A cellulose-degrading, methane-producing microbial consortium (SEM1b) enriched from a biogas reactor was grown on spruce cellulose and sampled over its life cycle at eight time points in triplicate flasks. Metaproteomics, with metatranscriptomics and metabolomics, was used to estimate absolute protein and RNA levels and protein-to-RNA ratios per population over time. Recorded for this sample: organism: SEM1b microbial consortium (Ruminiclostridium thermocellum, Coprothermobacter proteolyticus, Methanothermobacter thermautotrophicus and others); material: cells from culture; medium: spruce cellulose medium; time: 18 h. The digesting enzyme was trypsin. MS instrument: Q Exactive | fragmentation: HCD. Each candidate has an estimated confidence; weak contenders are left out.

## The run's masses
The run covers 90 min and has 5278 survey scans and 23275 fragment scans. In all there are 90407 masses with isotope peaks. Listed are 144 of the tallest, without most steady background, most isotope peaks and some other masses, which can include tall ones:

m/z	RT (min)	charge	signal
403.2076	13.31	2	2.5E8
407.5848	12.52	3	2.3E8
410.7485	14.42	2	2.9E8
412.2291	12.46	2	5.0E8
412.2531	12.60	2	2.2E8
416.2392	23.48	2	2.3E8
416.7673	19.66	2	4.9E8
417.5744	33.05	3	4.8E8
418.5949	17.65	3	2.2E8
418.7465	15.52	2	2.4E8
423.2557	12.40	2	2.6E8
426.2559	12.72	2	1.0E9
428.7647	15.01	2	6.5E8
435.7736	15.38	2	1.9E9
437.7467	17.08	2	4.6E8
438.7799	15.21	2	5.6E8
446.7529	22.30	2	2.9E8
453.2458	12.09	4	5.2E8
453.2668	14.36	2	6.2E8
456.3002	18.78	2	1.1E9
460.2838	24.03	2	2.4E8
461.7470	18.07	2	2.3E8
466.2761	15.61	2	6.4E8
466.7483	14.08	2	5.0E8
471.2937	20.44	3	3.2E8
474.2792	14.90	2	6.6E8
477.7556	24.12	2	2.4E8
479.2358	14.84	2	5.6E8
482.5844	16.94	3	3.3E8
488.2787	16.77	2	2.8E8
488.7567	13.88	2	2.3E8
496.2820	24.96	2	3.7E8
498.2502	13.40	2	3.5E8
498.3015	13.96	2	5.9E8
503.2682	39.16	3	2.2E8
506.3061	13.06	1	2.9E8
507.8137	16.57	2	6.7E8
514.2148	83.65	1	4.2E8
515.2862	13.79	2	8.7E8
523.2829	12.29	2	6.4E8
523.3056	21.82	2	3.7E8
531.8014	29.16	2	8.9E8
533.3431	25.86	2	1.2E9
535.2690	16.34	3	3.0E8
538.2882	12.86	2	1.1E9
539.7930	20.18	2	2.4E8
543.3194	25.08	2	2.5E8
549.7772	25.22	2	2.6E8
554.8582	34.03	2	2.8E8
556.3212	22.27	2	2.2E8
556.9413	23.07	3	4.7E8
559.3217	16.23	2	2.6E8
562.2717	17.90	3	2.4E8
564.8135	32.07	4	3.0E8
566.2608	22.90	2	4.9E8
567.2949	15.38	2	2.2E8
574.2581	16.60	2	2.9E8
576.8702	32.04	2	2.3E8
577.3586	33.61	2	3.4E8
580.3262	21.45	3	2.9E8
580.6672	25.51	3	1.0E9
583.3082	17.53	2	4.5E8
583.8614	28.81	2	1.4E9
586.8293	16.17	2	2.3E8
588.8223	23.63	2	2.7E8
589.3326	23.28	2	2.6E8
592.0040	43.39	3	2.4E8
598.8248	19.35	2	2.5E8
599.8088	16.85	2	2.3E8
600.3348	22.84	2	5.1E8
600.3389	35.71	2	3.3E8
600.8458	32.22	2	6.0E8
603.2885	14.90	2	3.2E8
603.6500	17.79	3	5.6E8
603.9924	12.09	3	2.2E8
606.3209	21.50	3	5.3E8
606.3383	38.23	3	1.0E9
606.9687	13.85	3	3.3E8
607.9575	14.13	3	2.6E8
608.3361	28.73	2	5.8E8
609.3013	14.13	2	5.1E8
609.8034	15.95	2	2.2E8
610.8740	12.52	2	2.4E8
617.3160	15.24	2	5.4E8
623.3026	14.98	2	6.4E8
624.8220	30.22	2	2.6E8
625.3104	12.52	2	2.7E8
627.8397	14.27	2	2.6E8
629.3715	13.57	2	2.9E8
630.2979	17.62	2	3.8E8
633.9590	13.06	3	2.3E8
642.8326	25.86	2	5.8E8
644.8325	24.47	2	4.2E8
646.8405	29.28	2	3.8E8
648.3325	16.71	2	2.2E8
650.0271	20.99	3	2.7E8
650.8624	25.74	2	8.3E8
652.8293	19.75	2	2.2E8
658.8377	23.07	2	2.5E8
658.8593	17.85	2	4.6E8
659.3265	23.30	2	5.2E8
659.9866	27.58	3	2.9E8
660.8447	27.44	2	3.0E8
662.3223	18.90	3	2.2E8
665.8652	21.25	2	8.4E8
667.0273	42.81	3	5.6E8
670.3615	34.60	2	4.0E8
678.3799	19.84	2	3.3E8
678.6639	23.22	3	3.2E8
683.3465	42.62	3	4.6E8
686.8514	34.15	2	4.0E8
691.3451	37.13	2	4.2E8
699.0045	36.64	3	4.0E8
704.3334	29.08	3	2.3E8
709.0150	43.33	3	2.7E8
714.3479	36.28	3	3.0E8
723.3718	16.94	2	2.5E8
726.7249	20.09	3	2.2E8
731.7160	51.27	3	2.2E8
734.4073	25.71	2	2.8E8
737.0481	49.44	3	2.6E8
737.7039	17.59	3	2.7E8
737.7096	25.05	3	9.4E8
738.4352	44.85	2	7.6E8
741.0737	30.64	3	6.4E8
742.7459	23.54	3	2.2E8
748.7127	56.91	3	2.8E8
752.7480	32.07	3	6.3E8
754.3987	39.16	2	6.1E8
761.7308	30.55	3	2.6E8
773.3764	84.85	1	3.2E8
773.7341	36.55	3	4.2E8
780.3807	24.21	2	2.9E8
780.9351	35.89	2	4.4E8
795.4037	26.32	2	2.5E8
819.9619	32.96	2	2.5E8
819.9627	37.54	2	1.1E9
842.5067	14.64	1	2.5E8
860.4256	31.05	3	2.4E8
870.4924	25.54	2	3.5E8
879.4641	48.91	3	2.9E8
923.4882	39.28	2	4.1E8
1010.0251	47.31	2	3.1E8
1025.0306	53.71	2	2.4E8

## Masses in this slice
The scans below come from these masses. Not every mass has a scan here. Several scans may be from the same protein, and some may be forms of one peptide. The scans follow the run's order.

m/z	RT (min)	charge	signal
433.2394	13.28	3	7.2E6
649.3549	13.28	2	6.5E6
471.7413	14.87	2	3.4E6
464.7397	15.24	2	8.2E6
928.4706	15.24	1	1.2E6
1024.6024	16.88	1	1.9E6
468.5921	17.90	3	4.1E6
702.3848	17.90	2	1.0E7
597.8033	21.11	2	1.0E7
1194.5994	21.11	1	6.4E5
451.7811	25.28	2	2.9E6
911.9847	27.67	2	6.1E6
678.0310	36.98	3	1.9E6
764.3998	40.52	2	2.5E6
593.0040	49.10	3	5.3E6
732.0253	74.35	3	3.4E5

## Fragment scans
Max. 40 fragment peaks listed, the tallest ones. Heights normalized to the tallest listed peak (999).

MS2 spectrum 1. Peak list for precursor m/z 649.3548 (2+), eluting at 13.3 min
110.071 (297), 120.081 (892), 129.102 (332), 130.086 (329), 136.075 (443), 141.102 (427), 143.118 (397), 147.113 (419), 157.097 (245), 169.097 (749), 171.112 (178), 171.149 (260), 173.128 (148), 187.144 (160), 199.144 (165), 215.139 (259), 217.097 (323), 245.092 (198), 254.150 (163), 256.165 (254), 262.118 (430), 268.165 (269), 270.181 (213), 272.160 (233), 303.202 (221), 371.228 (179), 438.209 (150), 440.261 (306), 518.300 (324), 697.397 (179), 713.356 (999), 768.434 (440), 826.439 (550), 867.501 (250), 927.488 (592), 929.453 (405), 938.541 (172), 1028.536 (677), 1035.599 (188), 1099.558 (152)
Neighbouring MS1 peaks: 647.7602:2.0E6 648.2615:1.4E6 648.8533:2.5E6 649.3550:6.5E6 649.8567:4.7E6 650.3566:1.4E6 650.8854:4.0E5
Candidate: FNPAVASAHAAIK with an M+1 precursor [99%]
Protein: Oxidoreductase family, NAD-binding Rossmann fold protein (COPRO5265_1505, B5Y683, Coprothermobacter proteolyticus)
Fragment annotation:
mz,ion
110.07,immonium H
120.08,immonium F
129.10,y1-H2O
130.09,y1-NH3
147.11,y1
245.09,b2-NH3
256.17,AAI internal
262.12,b2
268.17,PAV internal
518.30,y11²⁺
697.40,y7
768.43,y8
867.50,y9
938.54,y10
1035.60,y11

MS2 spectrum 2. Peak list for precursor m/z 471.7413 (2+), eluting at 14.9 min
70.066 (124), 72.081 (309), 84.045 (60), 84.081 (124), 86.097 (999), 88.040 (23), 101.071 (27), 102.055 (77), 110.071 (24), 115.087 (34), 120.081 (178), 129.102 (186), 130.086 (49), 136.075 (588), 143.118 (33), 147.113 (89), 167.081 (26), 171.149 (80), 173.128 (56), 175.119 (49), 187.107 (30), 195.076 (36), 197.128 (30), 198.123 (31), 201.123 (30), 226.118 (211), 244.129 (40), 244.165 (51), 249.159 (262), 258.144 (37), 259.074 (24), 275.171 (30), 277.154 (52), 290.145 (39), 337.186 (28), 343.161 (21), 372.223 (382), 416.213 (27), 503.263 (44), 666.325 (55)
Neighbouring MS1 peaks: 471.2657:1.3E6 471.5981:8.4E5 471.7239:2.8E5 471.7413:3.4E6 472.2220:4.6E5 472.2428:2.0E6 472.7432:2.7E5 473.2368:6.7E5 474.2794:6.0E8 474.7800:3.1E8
Candidate: LYYMPQK [99%]
Protein: Aminotransferase (dapL2, L7VT25, Thermoclostridium stercorarium)
Fragment annotation:
mz,ion
70.07,immonium P
84.05,immonium Q-NH3
84.08,immonium K-NH3
86.10,immonium L/I
101.07,immonium Q
129.10,y1-H2O
130.09,y1-NH3
136.08,immonium Y
147.11,y1
198.12,PQ-CO internal
226.12,PQ internal
249.16,a2
258.14,y2-NH3
275.17,y2
277.15,b2
372.22,y3
503.26,y4
666.33,y5

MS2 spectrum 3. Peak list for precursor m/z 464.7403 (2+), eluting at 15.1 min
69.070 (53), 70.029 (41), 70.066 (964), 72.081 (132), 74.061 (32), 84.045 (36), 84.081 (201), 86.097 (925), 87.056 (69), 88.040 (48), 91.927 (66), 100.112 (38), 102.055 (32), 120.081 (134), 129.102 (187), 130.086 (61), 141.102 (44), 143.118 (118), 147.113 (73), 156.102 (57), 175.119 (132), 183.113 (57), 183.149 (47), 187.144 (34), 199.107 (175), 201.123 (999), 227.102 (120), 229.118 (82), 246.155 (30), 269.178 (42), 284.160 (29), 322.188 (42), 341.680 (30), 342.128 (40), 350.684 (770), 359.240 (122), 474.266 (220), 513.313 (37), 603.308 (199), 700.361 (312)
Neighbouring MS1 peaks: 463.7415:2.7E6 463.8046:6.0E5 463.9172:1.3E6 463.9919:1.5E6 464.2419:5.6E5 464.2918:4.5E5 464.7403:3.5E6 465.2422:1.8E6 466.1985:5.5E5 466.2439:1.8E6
Candidate: DIPEDIAR [99%]
Protein: Aminotransferase (dapL2, L7VT25, Thermoclostridium stercorarium)
Fragment annotation:
mz,ion
70.07,immonium P
84.05,immonium E-H2O
86.10,immonium L/I
88.04,a1
102.06,immonium E
175.12,y1
199.11,PE-CO internal
201.12,a2
227.10,PE internal
229.12,b2
246.16,y2
341.68,y6-H2O²⁺
342.13,PED internal
350.68,y6²⁺
359.24,y3
474.27,y4
603.31,y5
700.36,y6

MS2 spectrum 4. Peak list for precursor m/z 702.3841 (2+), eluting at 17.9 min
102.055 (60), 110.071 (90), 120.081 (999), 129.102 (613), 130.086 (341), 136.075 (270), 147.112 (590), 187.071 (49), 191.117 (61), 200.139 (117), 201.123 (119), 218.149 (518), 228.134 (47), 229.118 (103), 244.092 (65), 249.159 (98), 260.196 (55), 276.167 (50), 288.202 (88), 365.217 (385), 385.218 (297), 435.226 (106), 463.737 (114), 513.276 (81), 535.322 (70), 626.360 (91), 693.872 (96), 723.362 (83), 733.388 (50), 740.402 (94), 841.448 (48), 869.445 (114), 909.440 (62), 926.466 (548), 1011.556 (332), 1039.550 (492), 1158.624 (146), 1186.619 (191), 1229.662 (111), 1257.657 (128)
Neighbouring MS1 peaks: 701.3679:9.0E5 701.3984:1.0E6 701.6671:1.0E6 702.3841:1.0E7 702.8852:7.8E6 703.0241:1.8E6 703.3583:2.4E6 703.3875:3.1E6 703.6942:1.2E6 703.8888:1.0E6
Candidate: RIDQLNEGIFAK [99%]
Protein: Aminotransferase (dapL2, L7VT25, Thermoclostridium stercorarium)
Fragment annotation:
mz,ion
102.06,immonium E
120.08,immonium F
129.10,y1-H2O
130.09,y1-NH3
147.11,y1
187.07,EG internal
200.14,y2-H2O
201.12,y2-NH3
218.15,y2
228.13,LN internal
229.12,ID internal
244.09,DQ internal
365.22,y3
385.22,b3
435.23,b7²⁺
463.74,b8²⁺
513.28,b4
535.32,y5
626.36,b5
693.87,prec-NH3²⁺
740.40,b6
841.45,a7
869.45,b7
909.44,b8-NH3
926.47,b8
1011.56,a9
1039.55,b9
1158.62,a10
1186.62,b10
1229.66,a11
1257.66,b11

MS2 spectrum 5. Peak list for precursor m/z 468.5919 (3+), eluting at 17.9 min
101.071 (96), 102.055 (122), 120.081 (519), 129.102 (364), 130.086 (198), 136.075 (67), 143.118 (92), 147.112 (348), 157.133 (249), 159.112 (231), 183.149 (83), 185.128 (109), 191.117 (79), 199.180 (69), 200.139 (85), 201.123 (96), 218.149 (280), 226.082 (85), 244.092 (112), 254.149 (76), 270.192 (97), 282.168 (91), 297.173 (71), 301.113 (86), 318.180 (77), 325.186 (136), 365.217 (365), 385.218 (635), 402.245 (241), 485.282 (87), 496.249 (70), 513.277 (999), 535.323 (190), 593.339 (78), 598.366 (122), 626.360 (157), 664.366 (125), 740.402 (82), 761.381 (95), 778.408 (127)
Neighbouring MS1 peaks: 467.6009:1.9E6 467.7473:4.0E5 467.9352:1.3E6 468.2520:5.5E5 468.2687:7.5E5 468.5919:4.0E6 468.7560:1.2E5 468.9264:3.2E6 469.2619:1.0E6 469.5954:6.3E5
Same neutral mass as scan 4, at another charge and at about the same time. Recurring here: that scan's b3, b4, b5, b6, y1, y2, y3 and y5.
Candidate: RIDQLNEGIFAK [99%]
Protein: Aminotransferase (dapL2, L7VT25, Thermoclostridium stercorarium)
Fragment annotation:
mz,ion
101.07,immonium Q
102.06,immonium E
120.08,immonium F
129.10,y1-H2O
130.09,y1-NH3
147.11,y1
200.14,y2-H2O
201.12,y2-NH3
218.15,y2
244.09,DQ internal
270.19,b2
301.11,NEG internal
318.18,GIF internal
365.22,y3
385.22,b3
485.28,a4
496.25,b4-NH3
513.28,b4
535.32,y5
598.37,a5
626.36,b5
664.37,y6
740.40,b6
761.38,y7-NH3
778.41,y7

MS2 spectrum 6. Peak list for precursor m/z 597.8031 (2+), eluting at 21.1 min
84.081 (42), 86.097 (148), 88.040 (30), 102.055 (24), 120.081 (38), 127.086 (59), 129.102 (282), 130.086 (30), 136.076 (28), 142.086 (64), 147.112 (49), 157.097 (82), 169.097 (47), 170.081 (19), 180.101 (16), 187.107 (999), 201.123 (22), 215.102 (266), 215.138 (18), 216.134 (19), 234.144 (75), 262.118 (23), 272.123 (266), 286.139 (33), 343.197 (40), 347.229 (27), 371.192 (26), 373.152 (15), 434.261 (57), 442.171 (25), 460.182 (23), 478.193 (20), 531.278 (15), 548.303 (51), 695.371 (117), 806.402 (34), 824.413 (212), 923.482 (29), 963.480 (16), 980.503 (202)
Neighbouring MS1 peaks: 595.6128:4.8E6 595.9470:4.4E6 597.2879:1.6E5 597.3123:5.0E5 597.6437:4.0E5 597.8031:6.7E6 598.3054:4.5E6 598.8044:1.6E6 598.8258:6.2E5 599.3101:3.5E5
Candidate: DVGVEFNSLSK [99%]
Protein: Aminotransferase (dapL2, L7VT25, Thermoclostridium stercorarium)
Fragment annotation:
mz,ion
84.08,immonium K-NH3
86.10,immonium L/I
88.04,a1
102.06,immonium E
120.08,immonium F
129.10,y1-H2O
130.09,y1-NH3
147.11,y1
157.10,VG internal
187.11,a2
201.12,SL internal
215.10,b2
216.13,y2-H2O
234.14,y2
262.12,FN internal
272.12,b3
286.14,GVE internal
343.20,a4
347.23,y3
371.19,b4
434.26,y4
478.19,EFNS internal
531.28,y5-NH3
548.30,y5
695.37,y6
806.40,y7-H2O
824.41,y7
923.48,y8
963.48,y9-NH3
980.50,y9

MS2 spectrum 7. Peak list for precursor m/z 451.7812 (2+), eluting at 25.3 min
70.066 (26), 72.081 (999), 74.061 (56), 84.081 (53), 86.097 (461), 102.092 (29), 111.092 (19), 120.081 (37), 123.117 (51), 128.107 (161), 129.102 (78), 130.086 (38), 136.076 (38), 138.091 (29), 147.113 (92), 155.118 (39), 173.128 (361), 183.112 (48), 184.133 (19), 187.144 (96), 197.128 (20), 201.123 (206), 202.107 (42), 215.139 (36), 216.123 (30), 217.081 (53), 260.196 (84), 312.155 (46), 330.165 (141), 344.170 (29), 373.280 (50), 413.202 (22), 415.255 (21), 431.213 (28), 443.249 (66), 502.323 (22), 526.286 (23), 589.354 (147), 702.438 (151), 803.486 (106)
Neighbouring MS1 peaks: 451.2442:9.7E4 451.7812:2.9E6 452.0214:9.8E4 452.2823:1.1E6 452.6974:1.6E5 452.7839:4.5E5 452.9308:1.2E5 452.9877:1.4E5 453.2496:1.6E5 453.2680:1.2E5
Candidate: VTISELLK [99%]
Protein: ATP phosphoribosyltransferase regulatory subunit (hisZ, A3DJE9, Acetivibrio thermocellus)
Fragment annotation:
mz,ion
72.08,immonium V
74.06,immonium T
84.08,immonium K-NH3
86.10,immonium L/I
129.10,y1-H2O
130.09,y1-NH3
147.11,y1
173.13,a2
183.11,b2-H2O
187.14,TI-CO internal
197.13,TI-H2O internal
201.12,b2
215.14,TI internal
217.08,SE internal
260.20,y2
312.16,ISE-H2O internal
330.17,ISE internal
373.28,y3
431.21,TISE internal
443.25,ISEL internal
502.32,y4
589.35,y5
702.44,y6
803.49,y7

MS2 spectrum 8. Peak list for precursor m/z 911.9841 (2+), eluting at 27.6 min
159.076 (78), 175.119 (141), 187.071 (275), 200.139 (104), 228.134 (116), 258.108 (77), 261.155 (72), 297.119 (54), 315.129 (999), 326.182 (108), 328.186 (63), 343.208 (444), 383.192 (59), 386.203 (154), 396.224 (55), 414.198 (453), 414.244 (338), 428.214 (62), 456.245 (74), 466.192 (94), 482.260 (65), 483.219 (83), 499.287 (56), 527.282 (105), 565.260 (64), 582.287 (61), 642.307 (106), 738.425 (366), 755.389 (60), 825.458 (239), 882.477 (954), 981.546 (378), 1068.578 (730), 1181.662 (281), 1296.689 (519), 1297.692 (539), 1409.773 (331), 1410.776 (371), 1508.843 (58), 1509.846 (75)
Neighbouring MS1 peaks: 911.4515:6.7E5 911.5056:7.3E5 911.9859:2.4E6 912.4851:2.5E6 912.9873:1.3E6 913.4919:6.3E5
Candidate: GEQVIDLSVGSPNIAPAR [99%]
Protein: Aminotransferase (dapL2, L7VT25, Thermoclostridium stercorarium)
Fragment annotation:
mz,ion
159.08,a2
175.12,y1
187.07,b2
200.14,QV-CO internal
228.13,QV internal
258.11,EQ internal
297.12,b3-H2O
315.13,b3
326.18,y3-NH3
328.19,VID internal
343.21,y3
386.20,a4
396.22,PNIA internal
414.20,b4
414.24,y4
456.25,QVID internal
499.29,a5
527.28,b5
642.31,b6
738.43,y7
755.39,b7
825.46,y8
882.48,y9
981.55,y10
1068.58,y11
1181.66,y12
1296.69,y13
1297.69,y13 M+1
1409.77,y14
1410.78,y14 M+1
1508.84,y15
1509.85,y15 M+1

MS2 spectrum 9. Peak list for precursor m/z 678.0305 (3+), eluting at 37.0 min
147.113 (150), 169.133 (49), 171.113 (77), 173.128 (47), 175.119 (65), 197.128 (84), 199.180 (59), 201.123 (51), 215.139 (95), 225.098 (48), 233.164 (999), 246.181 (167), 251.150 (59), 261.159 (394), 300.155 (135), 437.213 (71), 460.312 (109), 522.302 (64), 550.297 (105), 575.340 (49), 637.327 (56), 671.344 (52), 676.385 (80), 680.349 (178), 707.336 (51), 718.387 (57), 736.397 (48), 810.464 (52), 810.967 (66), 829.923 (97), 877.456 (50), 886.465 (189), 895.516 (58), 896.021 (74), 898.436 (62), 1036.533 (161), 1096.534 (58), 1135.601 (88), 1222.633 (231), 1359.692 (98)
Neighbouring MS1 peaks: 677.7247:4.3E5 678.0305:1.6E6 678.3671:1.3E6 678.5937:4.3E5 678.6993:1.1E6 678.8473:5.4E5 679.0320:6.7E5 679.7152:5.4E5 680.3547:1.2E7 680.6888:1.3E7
Candidate: FLLGEIHSVSC(cam)LTDTIVK [99%]
Protein: Oxidoreductase family, NAD-binding Rossmann fold protein (COPRO5265_1505, B5Y683, Coprothermobacter proteolyticus)
Fragment annotation:
mz,ion
147.11,y1
171.11,LG internal
197.13,LT-H2O internal
215.14,LT internal
225.10,HS internal
233.16,a2
246.18,y2
251.15,IH internal
261.16,b2
300.16,LGE internal
437.21,GEIH internal
460.31,y4
575.34,y5
671.34,y12-H2O²⁺
676.39,y6
680.35,y12²⁺
829.92,y15²⁺
877.46,y16-H2O²⁺
886.47,y16²⁺
1036.53,y9
1135.60,y10
1222.63,y11
1359.69,y12

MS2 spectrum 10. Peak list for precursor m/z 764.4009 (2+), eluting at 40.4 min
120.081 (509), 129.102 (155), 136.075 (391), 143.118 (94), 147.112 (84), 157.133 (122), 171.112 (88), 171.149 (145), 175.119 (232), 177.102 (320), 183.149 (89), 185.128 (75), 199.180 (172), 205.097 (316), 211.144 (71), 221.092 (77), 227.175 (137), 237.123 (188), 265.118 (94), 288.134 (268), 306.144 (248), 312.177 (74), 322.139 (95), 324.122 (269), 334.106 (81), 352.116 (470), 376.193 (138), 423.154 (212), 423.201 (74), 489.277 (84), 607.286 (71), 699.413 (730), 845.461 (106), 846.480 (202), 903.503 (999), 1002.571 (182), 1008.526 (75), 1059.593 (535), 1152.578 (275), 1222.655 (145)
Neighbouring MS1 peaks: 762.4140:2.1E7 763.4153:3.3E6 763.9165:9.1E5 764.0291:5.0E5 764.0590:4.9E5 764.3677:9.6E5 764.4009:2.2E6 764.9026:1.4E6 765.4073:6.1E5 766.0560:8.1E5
Candidate: GFTYGVGFPILSGGR [99%]
Protein: ATP phosphoribosyltransferase regulatory subunit (hisZ, A3DJE9, Acetivibrio thermocellus)
Fragment annotation:
mz,ion
120.08,immonium F
136.08,immonium Y
175.12,y1
177.10,a2
183.15,PI-CO internal
199.18,IL-CO internal
205.10,b2
211.14,PI internal
221.09,YG internal
227.18,IL internal
237.12,TY-CO internal
265.12,TY internal
288.13,b3-H2O
306.14,b3
322.14,TYG internal
376.19,y4
489.28,y5
607.29,b6-H2O
699.41,y7
846.48,y8
903.50,y9
1002.57,y10
1059.59,y11
1222.66,y12

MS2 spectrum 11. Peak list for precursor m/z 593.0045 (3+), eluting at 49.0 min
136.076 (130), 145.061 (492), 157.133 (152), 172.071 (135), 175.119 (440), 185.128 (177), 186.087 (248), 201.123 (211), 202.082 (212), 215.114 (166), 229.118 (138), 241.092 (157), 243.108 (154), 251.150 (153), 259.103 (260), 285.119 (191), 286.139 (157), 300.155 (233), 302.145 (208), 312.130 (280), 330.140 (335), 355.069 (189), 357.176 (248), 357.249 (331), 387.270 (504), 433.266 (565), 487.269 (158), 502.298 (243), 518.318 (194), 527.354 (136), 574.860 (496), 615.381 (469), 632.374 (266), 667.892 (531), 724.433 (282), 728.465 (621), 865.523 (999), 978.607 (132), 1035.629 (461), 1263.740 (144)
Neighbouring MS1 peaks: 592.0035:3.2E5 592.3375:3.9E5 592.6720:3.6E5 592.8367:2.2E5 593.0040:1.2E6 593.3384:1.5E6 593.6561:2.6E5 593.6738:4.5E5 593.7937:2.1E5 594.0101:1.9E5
Candidate: SGGGALADLGIHLIDLVR [99%]
Protein: Oxidoreductase family, NAD-binding Rossmann fold protein (COPRO5265_1505, B5Y683, Coprothermobacter proteolyticus)
Fragment annotation:
mz,ion
145.06,b2
157.13,AL-CO internal
172.07,GGG internal
175.12,y1
185.13,AL internal
186.09,GGA internal
201.12,DL-CO internal
202.08,b3
229.12,DL internal
241.09,b4-H2O
243.11,GGGA internal
251.15,IH internal
259.10,b4
286.14,DLG internal
300.16,LAD internal
302.15,a5
312.13,b5-H2O
330.14,b5
357.18,ADLG internal
387.27,y3
433.27,y7²⁺
502.30,y4
518.32,y9²⁺
574.86,y10²⁺
615.38,y5
632.37,y11²⁺
667.89,y12²⁺
724.43,y13²⁺
728.47,y6
865.52,y7
978.61,y8
1035.63,y9
1263.74,y11

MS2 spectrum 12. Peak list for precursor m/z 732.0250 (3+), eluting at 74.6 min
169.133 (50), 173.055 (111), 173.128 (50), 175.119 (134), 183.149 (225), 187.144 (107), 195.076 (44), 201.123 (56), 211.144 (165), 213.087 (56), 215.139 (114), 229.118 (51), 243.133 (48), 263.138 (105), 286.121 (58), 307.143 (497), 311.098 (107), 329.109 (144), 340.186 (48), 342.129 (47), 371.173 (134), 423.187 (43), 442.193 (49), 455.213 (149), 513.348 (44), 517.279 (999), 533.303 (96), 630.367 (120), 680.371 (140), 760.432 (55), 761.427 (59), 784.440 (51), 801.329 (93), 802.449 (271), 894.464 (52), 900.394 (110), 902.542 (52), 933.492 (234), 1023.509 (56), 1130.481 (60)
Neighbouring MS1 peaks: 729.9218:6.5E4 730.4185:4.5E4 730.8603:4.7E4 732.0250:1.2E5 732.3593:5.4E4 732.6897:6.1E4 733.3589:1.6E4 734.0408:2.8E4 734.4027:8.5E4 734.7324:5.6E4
Candidate: no confident match

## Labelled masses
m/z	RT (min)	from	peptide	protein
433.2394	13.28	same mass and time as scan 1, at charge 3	FNPAVASAHAAIK with an M+1 precursor	Oxidoreductase family, NAD-binding Rossmann fold protein (B5Y683)
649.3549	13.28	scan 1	FNPAVASAHAAIK with an M+1 precursor	Oxidoreductase family, NAD-binding Rossmann fold protein (B5Y683)
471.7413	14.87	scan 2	LYYMPQK	dapL2
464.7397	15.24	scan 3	DIPEDIAR	dapL2
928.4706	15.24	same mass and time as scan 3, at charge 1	DIPEDIAR	dapL2
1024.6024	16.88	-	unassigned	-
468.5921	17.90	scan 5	RIDQLNEGIFAK	dapL2
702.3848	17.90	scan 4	RIDQLNEGIFAK	dapL2
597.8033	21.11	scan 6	DVGVEFNSLSK	dapL2
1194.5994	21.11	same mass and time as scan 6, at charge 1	DVGVEFNSLSK	dapL2
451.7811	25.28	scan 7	VTISELLK	hisZ
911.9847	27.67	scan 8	GEQVIDLSVGSPNIAPAR	dapL2
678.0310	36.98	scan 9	FLLGEIHSVSC(cam)LTDTIVK	Oxidoreductase family, NAD-binding Rossmann fold protein (B5Y683)
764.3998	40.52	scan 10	GFTYGVGFPILSGGR	hisZ
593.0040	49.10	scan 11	SGGGALADLGIHLIDLVR	Oxidoreductase family, NAD-binding Rossmann fold protein (B5Y683)
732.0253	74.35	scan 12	unassigned	-

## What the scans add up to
- Scans 1, 9 and 11: 3 peptides of Oxidoreductase family, NAD-binding Rossmann fold protein (COPRO5265_1505, B5Y683, Coprothermobacter proteolyticus). These scans cover residues 134-146 and 181-216 of its 380 residues.
- Scans 2, 3, 4, 5, 6 and 8: 5 peptides of Aminotransferase (dapL2, L7VT25, Thermoclostridium stercorarium). These scans cover residues 6-17, 29-46, 139-145, 156-163 and 227-237 of its 388 residues.
- Scans 7 and 10: 2 peptides of ATP phosphoribosyltransferase regulatory subunit (hisZ, A3DJE9, Acetivibrio thermocellus). These scans cover residues 282-296 and 410-417 of its 418 residues.